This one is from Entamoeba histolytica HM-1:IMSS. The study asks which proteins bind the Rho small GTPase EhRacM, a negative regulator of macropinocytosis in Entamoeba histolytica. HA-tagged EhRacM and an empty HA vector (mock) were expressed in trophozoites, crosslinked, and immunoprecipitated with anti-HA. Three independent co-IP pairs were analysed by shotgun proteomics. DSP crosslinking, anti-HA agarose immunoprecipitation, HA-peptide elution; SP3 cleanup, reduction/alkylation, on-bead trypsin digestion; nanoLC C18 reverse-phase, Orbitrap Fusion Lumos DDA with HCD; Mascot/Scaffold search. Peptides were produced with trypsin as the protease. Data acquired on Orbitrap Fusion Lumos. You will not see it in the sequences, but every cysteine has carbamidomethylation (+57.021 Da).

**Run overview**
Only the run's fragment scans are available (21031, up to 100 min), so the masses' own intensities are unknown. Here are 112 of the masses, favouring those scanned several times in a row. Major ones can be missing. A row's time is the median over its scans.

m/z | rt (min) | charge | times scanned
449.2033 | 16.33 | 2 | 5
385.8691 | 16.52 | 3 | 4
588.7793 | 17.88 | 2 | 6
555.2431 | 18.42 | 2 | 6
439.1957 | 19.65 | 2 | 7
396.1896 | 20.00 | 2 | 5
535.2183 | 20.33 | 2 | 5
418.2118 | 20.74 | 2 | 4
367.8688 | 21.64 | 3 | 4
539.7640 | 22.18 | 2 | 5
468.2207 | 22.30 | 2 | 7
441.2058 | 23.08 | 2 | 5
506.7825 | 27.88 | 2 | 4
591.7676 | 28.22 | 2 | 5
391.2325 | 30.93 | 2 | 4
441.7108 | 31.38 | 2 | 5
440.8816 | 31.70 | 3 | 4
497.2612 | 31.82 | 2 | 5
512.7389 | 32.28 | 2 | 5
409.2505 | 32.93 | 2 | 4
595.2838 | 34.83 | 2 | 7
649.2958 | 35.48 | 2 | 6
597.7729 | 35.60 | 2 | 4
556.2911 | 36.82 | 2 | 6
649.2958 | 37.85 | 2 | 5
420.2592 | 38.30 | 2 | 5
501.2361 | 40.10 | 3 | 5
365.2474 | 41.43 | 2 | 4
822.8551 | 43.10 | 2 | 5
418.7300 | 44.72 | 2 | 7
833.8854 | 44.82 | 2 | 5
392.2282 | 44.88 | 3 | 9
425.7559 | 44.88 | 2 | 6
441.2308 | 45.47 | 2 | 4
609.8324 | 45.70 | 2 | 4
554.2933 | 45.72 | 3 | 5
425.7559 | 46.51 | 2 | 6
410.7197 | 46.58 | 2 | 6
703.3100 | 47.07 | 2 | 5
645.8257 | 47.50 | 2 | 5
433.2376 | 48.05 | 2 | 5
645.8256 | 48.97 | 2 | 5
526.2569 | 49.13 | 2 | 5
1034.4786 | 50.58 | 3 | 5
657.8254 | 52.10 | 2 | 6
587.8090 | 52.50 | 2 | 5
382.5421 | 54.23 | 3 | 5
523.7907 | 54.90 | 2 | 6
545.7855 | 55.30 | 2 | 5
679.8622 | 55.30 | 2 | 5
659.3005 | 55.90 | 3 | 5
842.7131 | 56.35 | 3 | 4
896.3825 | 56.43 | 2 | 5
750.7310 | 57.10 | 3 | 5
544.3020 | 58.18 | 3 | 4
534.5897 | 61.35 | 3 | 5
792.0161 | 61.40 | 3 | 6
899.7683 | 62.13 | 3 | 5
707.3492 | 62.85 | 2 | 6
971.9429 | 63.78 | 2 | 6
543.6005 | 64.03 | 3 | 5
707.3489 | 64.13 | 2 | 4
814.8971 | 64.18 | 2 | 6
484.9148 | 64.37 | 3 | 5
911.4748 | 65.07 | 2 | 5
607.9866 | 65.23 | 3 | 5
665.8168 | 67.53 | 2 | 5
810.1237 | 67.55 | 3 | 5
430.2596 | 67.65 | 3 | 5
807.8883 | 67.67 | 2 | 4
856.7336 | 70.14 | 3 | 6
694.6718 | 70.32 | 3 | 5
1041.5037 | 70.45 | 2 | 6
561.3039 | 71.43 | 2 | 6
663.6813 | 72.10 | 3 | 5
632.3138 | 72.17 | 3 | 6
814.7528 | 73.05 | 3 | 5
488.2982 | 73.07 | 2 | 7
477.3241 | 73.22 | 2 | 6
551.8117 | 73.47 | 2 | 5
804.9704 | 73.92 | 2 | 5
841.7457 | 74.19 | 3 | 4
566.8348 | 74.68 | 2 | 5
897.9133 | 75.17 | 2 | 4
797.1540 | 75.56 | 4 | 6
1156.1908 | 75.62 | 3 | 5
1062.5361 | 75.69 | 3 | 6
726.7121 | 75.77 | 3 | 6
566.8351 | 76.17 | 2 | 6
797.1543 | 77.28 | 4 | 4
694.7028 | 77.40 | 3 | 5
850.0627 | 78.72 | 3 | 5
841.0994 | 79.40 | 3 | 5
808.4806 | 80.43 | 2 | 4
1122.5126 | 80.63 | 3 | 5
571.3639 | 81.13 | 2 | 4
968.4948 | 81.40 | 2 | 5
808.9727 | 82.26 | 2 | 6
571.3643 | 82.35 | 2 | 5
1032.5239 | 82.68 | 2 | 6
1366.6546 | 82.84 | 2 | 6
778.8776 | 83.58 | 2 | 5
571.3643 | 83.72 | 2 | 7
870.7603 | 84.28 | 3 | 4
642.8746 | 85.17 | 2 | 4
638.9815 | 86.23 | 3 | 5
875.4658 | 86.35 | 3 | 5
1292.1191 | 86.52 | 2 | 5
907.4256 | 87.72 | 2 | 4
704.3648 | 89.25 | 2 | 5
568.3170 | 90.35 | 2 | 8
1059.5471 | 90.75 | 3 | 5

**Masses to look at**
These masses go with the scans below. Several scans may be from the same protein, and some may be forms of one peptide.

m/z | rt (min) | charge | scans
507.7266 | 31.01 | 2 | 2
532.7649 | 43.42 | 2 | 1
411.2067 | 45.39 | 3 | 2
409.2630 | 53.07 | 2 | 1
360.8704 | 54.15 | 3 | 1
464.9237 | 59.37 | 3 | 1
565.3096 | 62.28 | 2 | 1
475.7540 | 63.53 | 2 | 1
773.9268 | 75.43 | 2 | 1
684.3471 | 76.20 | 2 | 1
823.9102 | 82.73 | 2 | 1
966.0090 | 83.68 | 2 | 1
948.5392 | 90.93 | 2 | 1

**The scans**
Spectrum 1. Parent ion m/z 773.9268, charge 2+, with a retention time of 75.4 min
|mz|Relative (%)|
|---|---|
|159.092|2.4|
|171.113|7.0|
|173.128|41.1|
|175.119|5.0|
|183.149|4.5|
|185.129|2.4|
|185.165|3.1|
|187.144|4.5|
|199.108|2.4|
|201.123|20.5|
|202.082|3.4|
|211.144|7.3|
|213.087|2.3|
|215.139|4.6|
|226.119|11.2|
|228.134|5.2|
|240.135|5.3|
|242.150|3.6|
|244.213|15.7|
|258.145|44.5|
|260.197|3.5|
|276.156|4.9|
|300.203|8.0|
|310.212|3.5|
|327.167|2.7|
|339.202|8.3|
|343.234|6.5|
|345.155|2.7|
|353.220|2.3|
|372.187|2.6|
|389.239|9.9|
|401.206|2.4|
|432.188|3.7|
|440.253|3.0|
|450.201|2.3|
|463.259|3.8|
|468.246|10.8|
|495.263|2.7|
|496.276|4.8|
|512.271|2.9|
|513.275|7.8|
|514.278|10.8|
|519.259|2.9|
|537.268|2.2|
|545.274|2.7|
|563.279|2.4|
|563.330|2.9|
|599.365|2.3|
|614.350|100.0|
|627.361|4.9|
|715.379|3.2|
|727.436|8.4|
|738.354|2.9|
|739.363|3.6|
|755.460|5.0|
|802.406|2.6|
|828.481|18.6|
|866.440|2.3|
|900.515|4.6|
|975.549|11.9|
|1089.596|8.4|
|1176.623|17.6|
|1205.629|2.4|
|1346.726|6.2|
Top candidate: SIGLSNFTIPQIEK
Posterior probability: 0.99
Protein: Aldose reductase, putative (EHI_178670, C4LUT1)
Annotated peaks: 171.113 (internal IG), 173.128 (a2), 183.149 (internal IP-CO), 187.144 (internal TI-CO), 201.123 (b2), 202.082 (internal SN), 211.144 (internal IP), 215.139 (internal TI), 226.119 (internal PQ), 240.135 (b3-H2O), 242.150 (internal QI), 258.145 (b3), 276.156 (y2), 339.202 (internal IPQ), 353.220 (b4-H2O), 372.187 (internal GLSN), 389.239 (y3), 440.253 (b5-H2O), 450.201 (internal SNFT), 468.246 (internal PQIE), 614.350 (y5), 727.436 (y6), 802.406 (b8-H2O), 828.481 (y7), 975.549 (y8), 1089.596 (y9), 1176.623 (y10), 1346.726 (y12)

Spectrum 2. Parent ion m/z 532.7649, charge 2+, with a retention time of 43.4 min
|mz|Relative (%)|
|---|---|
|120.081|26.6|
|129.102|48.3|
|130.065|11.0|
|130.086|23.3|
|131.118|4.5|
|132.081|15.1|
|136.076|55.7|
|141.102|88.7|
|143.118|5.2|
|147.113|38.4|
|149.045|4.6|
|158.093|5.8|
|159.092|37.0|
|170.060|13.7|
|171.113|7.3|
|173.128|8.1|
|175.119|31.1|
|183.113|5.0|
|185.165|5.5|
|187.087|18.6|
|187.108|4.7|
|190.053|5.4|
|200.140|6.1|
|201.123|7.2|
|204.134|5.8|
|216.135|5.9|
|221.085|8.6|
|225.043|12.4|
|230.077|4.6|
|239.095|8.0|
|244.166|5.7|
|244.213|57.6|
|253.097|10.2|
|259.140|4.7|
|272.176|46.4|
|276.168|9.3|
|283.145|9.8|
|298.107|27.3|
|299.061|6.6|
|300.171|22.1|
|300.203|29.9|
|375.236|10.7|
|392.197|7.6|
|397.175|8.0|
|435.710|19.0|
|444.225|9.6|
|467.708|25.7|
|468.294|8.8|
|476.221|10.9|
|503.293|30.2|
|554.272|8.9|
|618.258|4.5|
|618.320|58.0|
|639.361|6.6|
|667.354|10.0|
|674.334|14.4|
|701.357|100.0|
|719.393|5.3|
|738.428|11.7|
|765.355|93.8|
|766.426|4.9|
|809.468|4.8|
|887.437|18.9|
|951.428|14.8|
Top candidate: LWM[Oxidation]DQVTR
Posterior probability: 0.99
Protein: Aldose reductase, putative (EHI_178670, C4LUT1)
Annotated peaks: 158.093 (y1-NH3), 159.092 (Imm-W), 175.119 (y1), 259.140 (y2-NH3), 272.176 (a2), 276.168 (y2), 300.171 (b2), 375.236 (y3), 444.225 (y7-CH4SO 2+), 467.708 (y7-NH3 2+), 476.221 (y7 2+), 503.293 (y4), 618.320 (y5), 701.357 (y6-CH4SO), 765.355 (y6), 887.437 (y7-CH4SO), 951.428 (y7)

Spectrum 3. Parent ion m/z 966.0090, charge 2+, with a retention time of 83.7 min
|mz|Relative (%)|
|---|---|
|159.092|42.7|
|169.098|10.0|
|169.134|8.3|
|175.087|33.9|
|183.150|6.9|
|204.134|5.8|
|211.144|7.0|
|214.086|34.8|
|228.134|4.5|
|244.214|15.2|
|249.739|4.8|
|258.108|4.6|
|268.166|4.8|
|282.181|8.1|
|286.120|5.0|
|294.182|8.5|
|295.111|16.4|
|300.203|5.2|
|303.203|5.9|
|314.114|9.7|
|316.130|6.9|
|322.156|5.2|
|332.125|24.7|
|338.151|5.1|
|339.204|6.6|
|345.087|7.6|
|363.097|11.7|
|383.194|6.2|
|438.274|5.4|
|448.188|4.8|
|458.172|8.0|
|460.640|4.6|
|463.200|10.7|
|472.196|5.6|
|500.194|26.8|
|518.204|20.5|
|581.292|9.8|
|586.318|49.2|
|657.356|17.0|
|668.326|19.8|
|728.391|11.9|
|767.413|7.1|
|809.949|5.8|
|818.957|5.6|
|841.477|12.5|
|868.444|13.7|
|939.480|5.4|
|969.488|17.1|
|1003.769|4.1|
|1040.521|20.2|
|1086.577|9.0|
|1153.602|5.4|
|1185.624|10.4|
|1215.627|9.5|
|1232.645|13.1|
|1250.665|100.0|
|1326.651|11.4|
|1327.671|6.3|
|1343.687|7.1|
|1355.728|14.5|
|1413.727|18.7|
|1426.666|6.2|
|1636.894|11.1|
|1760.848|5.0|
Top candidate: FM[Oxidation]PAIGLGTWLAAPGEVGK
Posterior probability: 0.99
Protein: Aldose reductase, putative (EHI_178670, C4LUT1)
Annotated peaks: 159.092 (Imm-W), 204.134 (y2), 228.134 (internal GLG), 282.181 (internal PAI), 295.111 (b2), 303.203 (y3), 316.130 (internal M[Oxidation]PA), 339.204 (internal PAIG), 383.194 (internal PGEV), 463.200 (b4), 586.318 (y6), 657.356 (y7), 728.391 (y8), 809.949 (y17-H2O 2+), 818.957 (y17 2+), 841.477 (y9), 1185.624 (y12), 1355.728 (y14), 1636.894 (y17)

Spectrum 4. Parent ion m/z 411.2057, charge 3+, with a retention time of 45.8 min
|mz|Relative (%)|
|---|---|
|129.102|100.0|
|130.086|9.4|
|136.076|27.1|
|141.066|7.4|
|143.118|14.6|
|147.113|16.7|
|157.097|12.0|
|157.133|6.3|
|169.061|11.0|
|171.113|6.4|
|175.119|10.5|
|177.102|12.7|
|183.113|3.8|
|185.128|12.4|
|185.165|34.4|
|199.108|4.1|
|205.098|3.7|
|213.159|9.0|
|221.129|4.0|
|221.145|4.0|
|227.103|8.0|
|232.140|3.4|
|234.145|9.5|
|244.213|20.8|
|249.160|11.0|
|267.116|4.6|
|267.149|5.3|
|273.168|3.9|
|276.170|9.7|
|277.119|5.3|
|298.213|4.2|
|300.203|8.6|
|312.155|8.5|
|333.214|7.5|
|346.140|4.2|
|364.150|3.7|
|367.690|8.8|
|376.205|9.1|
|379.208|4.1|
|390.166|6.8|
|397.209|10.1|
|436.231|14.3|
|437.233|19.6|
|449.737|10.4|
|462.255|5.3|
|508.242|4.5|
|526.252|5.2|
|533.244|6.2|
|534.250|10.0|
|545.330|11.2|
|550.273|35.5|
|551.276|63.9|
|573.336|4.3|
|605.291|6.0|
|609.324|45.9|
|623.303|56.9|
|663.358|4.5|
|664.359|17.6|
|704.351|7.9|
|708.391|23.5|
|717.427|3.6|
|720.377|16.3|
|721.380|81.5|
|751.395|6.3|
Top candidate: EGFFKPEYSK
Posterior probability: 0.99
Protein: valine--tRNA ligase (EHI_033680, C4M431)
Annotated peaks: 129.102 (y1-H2O), 130.086 (y1-NH3), 136.076 (Imm-Y), 147.113 (y1), 169.061 (b2-H2O), 199.108 (y3 2+), 234.145 (y2), 312.155 (y5 2+), 367.690 (y6-NH3 2+), 376.205 (y6 2+), 390.166 (internal PEY), 397.209 (y3), 449.737 (y7 2+), 508.242 (y4-H2O), 526.252 (y4), 534.250 (b9-H2O 2+), 605.291 (y5-H2O), 623.303 (y5), 751.395 (y6)
Probably co-isolated: VGINGFGR (2+), giving 157.097 (b2), 175.119 (y1), 232.140 (y2), 379.208 (y3), 436.231 (y4), 550.273 (y5), 663.358 (y6), 720.377 (y7)

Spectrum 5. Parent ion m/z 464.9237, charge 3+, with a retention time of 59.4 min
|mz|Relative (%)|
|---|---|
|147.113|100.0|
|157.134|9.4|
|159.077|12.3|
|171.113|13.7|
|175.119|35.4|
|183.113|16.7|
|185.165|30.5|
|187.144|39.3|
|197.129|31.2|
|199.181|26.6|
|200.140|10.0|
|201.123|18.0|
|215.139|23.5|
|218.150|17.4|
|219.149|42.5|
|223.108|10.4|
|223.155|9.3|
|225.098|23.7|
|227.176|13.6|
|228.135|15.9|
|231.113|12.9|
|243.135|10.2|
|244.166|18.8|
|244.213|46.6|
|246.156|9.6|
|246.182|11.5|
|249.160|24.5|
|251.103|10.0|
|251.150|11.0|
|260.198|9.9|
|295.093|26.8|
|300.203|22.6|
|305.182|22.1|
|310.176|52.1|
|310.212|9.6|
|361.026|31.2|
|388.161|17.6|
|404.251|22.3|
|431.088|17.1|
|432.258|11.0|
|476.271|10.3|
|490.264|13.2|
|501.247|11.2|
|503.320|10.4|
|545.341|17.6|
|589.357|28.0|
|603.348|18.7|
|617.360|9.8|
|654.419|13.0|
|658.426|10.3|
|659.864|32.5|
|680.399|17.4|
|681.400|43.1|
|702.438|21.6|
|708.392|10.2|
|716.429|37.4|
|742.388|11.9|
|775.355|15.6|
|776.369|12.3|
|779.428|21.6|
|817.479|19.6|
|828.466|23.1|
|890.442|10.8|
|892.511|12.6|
Top candidate: IYSHLAGIIDYK
Posterior probability: 0.99
Protein: valine--tRNA ligase (EHI_033680, C4M431)
Annotated peaks: 147.113 (y1), 249.160 (a2), 310.176 (y2), 501.247 (b4), 708.392 (y6), 742.388 (b7), 779.428 (y7), 892.511 (y8)
Probably co-isolated: GGLIIESIK (2+), giving 228.135 (b3), 260.198 (y2), 476.271 (y4), 589.357 (y5), 702.438 (y6)

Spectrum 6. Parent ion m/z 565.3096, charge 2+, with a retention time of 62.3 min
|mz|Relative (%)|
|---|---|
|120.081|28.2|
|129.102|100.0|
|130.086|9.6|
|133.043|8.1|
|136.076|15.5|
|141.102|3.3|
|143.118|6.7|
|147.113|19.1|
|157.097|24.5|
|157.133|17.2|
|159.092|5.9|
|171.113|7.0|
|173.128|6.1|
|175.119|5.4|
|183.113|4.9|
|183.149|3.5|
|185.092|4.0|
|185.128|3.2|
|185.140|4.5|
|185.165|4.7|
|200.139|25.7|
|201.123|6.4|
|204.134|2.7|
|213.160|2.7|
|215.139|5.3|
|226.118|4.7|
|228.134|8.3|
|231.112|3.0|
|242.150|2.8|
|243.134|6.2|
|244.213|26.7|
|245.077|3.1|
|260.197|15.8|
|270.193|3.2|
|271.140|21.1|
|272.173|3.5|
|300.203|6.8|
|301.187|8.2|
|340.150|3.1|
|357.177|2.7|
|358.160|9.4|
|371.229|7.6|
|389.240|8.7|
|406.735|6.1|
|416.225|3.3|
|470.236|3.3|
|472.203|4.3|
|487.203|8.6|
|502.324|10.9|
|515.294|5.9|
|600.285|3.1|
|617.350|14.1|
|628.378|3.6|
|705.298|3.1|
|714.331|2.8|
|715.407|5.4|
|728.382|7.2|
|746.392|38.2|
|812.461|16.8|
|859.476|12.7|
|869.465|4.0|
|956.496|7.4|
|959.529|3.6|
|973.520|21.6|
Top candidate: GVNIEDIELK
Posterior probability: 0.99
Protein: valine--tRNA ligase (EHI_033680, C4M431)
Annotated peaks: 129.102 (a2), 130.086 (y1-NH3), 147.113 (y1), 157.097 (b2), 200.139 (internal NI-CO), 215.139 (internal IE-CO), 228.134 (internal NI), 243.134 (internal IE), 245.077 (internal ED), 260.197 (y2), 271.140 (b3), 340.150 (internal IED-H2O), 357.177 (internal NIE), 358.160 (internal IED), 371.229 (y3-H2O), 389.240 (y3), 472.203 (internal NIED), 487.203 (internal EDIE), 502.324 (y4), 617.350 (y5), 728.382 (y6-H2O), 746.392 (y6), 859.476 (y7), 956.496 (y8-NH3), 973.520 (y8)

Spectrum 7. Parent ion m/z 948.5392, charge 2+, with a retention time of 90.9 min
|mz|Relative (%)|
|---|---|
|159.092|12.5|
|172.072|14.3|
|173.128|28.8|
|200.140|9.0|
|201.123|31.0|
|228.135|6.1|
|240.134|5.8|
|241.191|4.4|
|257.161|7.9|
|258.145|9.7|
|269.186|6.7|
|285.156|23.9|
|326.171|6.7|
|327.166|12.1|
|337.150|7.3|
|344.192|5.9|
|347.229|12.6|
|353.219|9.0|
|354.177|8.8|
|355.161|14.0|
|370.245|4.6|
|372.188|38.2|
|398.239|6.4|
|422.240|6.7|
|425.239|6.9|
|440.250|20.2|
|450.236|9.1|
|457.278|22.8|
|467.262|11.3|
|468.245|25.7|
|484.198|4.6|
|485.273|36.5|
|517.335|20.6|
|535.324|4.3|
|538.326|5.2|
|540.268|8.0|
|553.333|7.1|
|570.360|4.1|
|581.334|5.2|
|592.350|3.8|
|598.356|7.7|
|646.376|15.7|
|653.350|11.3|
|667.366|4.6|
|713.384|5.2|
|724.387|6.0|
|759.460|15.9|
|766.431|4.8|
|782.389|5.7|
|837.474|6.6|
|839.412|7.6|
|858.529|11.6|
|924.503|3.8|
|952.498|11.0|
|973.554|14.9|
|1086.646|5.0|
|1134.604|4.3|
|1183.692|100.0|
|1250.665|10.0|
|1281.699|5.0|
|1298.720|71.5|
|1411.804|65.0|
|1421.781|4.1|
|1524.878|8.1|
Top candidate: SLGNIIDPIDVIEGISLK
Posterior probability: 0.99
Protein: valine--tRNA ligase (EHI_033680, C4M431)
Annotated peaks: 172.072 (internal GN), 173.128 (a2), 200.140 (internal NI-CO), 201.123 (b2), 228.135 (internal NI), 240.134 (b3-H2O), 258.145 (b3), 285.156 (internal LGN), 326.171 (internal IDP), 344.192 (a4), 347.229 (y3), 354.177 (b4-H2O), 355.161 (b4-NH3), 372.188 (b4), 398.239 (internal LGNI), 425.239 (internal PIDV), 457.278 (a5), 467.262 (b5-H2O), 468.245 (b5-NH3), 485.273 (b5), 517.335 (y5), 538.326 (internal PIDVI), 570.360 (a6), 581.334 (b6-NH3), 592.350 (y11 2+), 598.356 (b6), 646.376 (y6), 667.366 (internal PIDVIE), 713.384 (b7), 759.460 (y7), 858.529 (y8), 973.554 (y9), 1086.646 (y10), 1183.692 (y11), 1281.699 (y12-NH3), 1298.720 (y12), 1411.804 (y13), 1524.878 (y14)

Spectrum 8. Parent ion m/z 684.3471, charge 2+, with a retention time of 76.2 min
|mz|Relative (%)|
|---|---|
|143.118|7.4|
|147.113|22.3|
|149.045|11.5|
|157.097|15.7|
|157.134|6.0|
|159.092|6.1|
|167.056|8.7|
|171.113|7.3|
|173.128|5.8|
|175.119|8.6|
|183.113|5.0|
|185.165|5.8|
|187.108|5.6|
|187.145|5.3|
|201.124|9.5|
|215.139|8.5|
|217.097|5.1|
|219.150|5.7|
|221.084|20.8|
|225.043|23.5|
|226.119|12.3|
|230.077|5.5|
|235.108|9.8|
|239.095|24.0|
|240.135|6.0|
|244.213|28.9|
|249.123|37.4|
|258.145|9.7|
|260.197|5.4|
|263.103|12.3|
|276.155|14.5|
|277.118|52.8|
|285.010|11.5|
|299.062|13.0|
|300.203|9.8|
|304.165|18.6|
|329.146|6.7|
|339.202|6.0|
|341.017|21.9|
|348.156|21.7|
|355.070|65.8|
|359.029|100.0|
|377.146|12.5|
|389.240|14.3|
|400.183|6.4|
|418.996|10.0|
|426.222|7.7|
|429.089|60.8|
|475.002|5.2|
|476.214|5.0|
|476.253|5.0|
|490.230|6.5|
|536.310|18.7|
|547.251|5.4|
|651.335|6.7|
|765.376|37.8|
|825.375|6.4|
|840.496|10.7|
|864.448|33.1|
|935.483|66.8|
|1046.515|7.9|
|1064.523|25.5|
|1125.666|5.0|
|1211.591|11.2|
Top candidate: GVFEAVNDFIEK
Posterior probability: 0.99
Protein: GTP-binding protein, Ras family (EHI_055420, C4M9Q5)
Annotated peaks: 147.113 (y1), 157.097 (b2), 258.145 (y2-H2O), 276.155 (y2), 304.165 (b3), 329.146 (internal VND), 348.156 (internal FEA), 377.146 (internal NDF), 389.240 (y3), 400.183 (internal AVND), 476.214 (internal VNDF), 490.230 (internal NDFI), 536.310 (y4), 651.335 (y5), 765.376 (y6), 864.448 (y7), 935.483 (y8), 1046.515 (y9-H2O), 1064.523 (y9), 1211.591 (y10)

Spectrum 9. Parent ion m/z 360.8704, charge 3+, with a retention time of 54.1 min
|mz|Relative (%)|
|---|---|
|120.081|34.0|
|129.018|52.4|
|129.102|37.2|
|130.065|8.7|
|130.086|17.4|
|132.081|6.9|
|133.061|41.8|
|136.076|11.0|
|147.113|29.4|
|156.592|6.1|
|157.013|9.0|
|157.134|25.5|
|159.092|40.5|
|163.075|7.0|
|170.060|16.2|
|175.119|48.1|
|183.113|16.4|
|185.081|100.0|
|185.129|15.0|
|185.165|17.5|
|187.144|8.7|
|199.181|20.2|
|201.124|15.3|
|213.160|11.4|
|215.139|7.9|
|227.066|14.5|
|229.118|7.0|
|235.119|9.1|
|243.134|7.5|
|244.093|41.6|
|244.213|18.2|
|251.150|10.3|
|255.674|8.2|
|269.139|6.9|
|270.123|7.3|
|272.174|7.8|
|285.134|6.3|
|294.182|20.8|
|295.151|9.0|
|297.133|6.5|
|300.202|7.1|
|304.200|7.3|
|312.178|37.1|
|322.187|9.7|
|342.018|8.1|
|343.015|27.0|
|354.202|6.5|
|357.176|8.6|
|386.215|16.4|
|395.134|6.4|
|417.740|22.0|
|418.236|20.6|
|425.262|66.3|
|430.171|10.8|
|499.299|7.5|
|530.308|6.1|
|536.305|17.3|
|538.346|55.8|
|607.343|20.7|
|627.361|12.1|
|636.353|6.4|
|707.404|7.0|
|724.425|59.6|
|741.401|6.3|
Top candidate: LDQWILHR
Posterior probability: 0.99
Protein: valine--tRNA ligase (EHI_033680, C4M431)
Annotated peaks: 156.592 (y2 2+), 159.092 (Imm-W), 175.119 (y1), 201.124 (a2), 229.118 (b2), 295.151 (y2-NH3), 312.178 (y2), 354.202 (y5-NH3 2+), 357.176 (b3), 418.236 (y6-NH3 2+), 425.262 (y3), 430.171 (internal DQW), 538.346 (y4), 707.404 (y5-NH3), 724.425 (y5)

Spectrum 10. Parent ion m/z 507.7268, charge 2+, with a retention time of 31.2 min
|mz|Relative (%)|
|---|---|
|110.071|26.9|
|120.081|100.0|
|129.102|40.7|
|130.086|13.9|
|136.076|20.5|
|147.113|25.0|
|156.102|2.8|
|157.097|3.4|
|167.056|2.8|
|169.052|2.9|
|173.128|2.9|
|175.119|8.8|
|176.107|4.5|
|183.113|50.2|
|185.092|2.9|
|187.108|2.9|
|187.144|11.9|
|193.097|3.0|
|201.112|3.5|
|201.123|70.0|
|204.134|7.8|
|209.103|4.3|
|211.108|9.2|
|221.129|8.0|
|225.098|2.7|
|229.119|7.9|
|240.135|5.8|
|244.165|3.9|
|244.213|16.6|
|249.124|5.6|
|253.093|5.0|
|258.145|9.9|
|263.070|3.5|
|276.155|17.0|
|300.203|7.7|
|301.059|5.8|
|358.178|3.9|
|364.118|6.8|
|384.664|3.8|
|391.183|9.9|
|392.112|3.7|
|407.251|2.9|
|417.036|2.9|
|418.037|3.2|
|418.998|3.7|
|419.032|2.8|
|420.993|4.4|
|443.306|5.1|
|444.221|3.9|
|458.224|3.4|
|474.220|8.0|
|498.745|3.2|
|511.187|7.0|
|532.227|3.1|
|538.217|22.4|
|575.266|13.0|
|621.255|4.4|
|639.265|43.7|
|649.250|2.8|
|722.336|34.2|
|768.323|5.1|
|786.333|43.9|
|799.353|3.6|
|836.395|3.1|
Top candidate: EVFTM[Oxidation]DEK
Posterior probability: 0.99
Protein: valine--tRNA ligase (EHI_033680, C4M431)
Annotated peaks: 120.081 (Imm-F), 129.102 (y1-H2O), 130.086 (y1-NH3), 147.113 (y1), 201.123 (a2), 211.108 (b2-H2O), 221.129 (internal FT-CO), 229.119 (b2), 249.124 (internal FT), 258.145 (y2-H2O), 263.070 (internal M[Oxidation]D), 276.155 (y2), 358.178 (b3-H2O), 364.118 (internal TM[Oxidation]D), 384.664 (y6-H2O 2+), 391.183 (y3), 392.112 (internal M[Oxidation]DE), 474.220 (y4-CH4SO), 511.187 (internal FTM[Oxidation]D), 538.217 (y4), 575.266 (y5-CH4SO), 621.255 (y5-H2O), 639.265 (y5), 722.336 (y6-CH4SO), 768.323 (y6-H2O), 786.333 (y6)

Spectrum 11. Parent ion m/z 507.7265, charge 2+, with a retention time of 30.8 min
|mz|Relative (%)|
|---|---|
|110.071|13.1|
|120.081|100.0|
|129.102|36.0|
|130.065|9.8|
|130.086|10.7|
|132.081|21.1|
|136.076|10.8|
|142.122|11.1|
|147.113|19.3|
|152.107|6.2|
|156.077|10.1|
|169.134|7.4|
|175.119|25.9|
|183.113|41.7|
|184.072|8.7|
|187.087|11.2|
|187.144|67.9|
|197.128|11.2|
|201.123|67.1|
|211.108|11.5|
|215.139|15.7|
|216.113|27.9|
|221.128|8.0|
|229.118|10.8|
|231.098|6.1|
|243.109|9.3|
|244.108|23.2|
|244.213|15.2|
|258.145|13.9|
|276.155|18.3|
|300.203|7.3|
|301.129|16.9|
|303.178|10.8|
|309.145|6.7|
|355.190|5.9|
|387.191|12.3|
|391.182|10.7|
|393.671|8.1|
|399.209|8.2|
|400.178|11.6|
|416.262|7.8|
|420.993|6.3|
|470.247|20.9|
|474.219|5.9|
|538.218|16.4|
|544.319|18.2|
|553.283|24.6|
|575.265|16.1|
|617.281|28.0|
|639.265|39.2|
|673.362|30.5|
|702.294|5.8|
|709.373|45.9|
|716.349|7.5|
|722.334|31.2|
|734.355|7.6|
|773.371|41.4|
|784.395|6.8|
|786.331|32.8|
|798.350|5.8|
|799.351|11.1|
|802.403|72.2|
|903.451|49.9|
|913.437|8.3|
Same precursor as scan 10 and at about the same time. The peaks in common include scan 10's b2, y1, y2, y3, y4, y5 and y6.
Top candidate: EVFTM[Oxidation]DEK
Posterior probability: 0.99
Protein: valine--tRNA ligase (EHI_033680, C4M431)
Annotated peaks: 120.081 (Imm-F), 129.102 (y1-H2O), 130.086 (y1-NH3), 147.113 (y1), 201.123 (a2), 211.108 (b2-H2O), 229.118 (b2), 258.145 (y2-H2O), 276.155 (y2), 391.182 (y3), 393.671 (y6 2+), 474.219 (y4-CH4SO), 538.218 (y4), 575.265 (y5-CH4SO), 639.265 (y5), 722.334 (y6-CH4SO), 786.331 (y6)

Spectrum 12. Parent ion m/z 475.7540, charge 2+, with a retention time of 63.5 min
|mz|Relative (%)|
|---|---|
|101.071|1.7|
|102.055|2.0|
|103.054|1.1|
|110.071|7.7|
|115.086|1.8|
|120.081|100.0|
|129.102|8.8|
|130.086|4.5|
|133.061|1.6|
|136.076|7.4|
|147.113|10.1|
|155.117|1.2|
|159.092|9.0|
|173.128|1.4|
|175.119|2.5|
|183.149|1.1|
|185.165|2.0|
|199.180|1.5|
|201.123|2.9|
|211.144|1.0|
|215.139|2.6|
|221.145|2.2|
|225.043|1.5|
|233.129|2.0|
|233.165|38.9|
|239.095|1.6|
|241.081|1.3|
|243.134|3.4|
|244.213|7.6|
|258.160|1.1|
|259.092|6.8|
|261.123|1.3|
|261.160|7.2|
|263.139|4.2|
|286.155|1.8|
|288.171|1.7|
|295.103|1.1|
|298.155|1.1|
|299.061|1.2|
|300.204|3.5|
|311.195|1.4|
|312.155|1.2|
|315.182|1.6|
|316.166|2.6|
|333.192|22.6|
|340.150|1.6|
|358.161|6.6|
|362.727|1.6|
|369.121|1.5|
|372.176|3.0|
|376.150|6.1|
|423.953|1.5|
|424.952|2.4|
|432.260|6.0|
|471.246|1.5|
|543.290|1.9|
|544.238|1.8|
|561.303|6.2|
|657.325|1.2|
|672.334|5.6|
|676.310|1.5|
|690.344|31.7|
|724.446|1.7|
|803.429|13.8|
Top candidate: FLEEVWK
Posterior probability: 0.98
Protein: valine--tRNA ligase (EHI_033680, C4M431)
Annotated peaks: 102.055 (Imm-E), 120.081 (Imm-F), 129.102 (y1-H2O), 130.086 (y1-NH3), 147.113 (y1), 159.092 (Imm-W), 215.139 (internal LE-CO), 233.165 (a2), 241.081 (internal EE-H2O), 243.134 (internal LE), 258.160 (internal VW-CO), 259.092 (internal EE), 261.160 (b2), 286.155 (internal VW), 315.182 (y2-H2O), 316.166 (y2-NH3), 333.192 (y2), 340.150 (internal EEV-H2O), 358.161 (internal EEV), 372.176 (internal LEE), 432.260 (y3), 471.246 (internal LEEV), 543.290 (y4-H2O), 544.238 (internal EEVW), 561.303 (y4), 672.334 (y5-H2O), 690.344 (y5), 803.429 (y6)

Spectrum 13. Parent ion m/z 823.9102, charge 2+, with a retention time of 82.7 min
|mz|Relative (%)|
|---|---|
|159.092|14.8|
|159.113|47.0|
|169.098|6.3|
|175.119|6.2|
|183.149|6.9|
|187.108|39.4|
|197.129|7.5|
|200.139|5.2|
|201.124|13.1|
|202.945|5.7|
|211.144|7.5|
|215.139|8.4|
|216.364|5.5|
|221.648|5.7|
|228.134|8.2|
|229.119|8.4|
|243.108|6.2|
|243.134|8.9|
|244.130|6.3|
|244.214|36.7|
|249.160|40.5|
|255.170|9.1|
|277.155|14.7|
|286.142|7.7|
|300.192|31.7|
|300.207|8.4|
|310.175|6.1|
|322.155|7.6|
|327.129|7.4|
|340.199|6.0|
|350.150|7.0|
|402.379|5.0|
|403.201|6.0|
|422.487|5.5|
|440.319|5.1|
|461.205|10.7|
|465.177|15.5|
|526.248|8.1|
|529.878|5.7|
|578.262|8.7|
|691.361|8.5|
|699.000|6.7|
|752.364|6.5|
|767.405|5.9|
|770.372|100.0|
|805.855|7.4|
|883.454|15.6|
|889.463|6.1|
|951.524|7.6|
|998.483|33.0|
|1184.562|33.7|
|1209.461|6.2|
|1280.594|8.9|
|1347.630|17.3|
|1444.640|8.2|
Top candidate: SVIYWDIPFSEYK
Posterior probability: 0.99
Protein: GTP-binding protein, Ras family (EHI_055420, C4M9Q5)
Annotated peaks: 159.092 (Imm-W), 159.113 (a2), 169.098 (b2-H2O), 183.149 (internal IP-CO), 187.108 (b2), 201.124 (internal DI-CO), 211.144 (internal IP), 229.119 (internal DI), 249.160 (internal IY-CO), 277.155 (internal IY), 300.192 (b3), 310.175 (y2), 322.155 (internal YW-CO), 350.150 (internal YW), 461.205 (internal PFSE), 465.177 (internal YWD), 526.248 (y4), 578.262 (internal IYWD), 752.364 (y6-H2O), 770.372 (y6), 883.454 (y7), 998.483 (y8), 1184.562 (y9), 1347.630 (y10)

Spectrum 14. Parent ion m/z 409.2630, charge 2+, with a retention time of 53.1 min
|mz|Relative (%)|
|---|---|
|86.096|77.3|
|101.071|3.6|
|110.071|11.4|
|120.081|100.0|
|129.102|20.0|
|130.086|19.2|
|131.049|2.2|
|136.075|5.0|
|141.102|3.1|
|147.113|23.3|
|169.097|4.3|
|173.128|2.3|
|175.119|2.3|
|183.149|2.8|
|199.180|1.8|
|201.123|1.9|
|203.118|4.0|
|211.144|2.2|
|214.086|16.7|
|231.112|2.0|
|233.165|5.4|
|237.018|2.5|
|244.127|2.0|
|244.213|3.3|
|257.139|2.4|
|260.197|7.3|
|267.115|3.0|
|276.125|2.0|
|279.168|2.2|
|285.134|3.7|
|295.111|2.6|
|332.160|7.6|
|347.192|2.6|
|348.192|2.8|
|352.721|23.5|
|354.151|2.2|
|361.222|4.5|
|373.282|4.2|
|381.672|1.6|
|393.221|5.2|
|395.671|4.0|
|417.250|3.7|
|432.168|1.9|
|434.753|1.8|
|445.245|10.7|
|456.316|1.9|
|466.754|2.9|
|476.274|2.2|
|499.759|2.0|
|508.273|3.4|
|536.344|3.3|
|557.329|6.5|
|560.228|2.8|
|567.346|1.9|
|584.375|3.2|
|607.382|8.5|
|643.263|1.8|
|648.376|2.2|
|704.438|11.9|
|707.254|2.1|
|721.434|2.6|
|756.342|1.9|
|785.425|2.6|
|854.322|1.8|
Top candidate: IPAYLIK
Posterior probability: 0.99
Protein: valine--tRNA ligase (EHI_033680, C4M431)
Annotated peaks: 86.096 (Imm-L/I), 129.102 (y1-H2O), 130.086 (y1-NH3), 136.075 (Imm-Y), 141.102 (internal PA-CO), 147.113 (y1), 169.097 (internal PA), 183.149 (a2), 211.144 (b2), 260.197 (y2), 332.160 (internal PAY), 348.192 (internal AYL), 352.721 (y6 2+), 373.282 (y3), 417.250 (a4), 445.245 (b4), 536.344 (y4), 607.382 (y5), 704.438 (y6)

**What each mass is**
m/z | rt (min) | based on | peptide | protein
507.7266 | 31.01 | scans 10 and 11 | EVFTM[Oxidation]DEK | valine--tRNA ligase (C4M431)
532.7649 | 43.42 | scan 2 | LWM[Oxidation]DQVTR | Aldose reductase, putative (C4LUT1)
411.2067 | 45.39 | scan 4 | EGFFKPEYSK | valine--tRNA ligase (C4M431)
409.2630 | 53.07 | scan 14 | IPAYLIK | valine--tRNA ligase (C4M431)
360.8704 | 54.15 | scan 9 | LDQWILHR | valine--tRNA ligase (C4M431)
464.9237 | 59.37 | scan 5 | IYSHLAGIIDYK | valine--tRNA ligase (C4M431)
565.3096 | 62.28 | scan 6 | GVNIEDIELK | valine--tRNA ligase (C4M431)
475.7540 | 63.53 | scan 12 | FLEEVWK | valine--tRNA ligase (C4M431)
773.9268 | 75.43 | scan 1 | SIGLSNFTIPQIEK | Aldose reductase, putative (C4LUT1)
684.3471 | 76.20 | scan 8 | GVFEAVNDFIEK | GTP-binding protein, Ras family (C4M9Q5)
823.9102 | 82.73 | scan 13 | SVIYWDIPFSEYK | GTP-binding protein, Ras family (C4M9Q5)
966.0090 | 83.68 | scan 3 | FM[Oxidation]PAIGLGTWLAAPGEVGK | Aldose reductase, putative (C4LUT1)
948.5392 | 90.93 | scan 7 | SLGNIIDPIDVIEGISLK | valine--tRNA ligase (C4M431)

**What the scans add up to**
- Scans 1, 2 and 3: 3 peptides of Aldose reductase, putative (EHI_178670, C4LUT1). These scans cover residues 13-31, 79-86 and 150-163 of its 307 residues.
- Scans 4, 5, 6, 7, 9, 10, 11, 12 and 14: 8 peptides of valine--tRNA ligase (EHI_033680, C4M431). These scans cover residues 111-120, 201-207, 232-239, 524-530, 563-572, 657-674, 774-781 and 973-984 of its 1050 residues.
- Scans 8 and 13: 2 peptides of GTP-binding protein, Ras family (EHI_055420, C4M9Q5). These scans cover residues 52-64 and 149-160 of its 324 residues.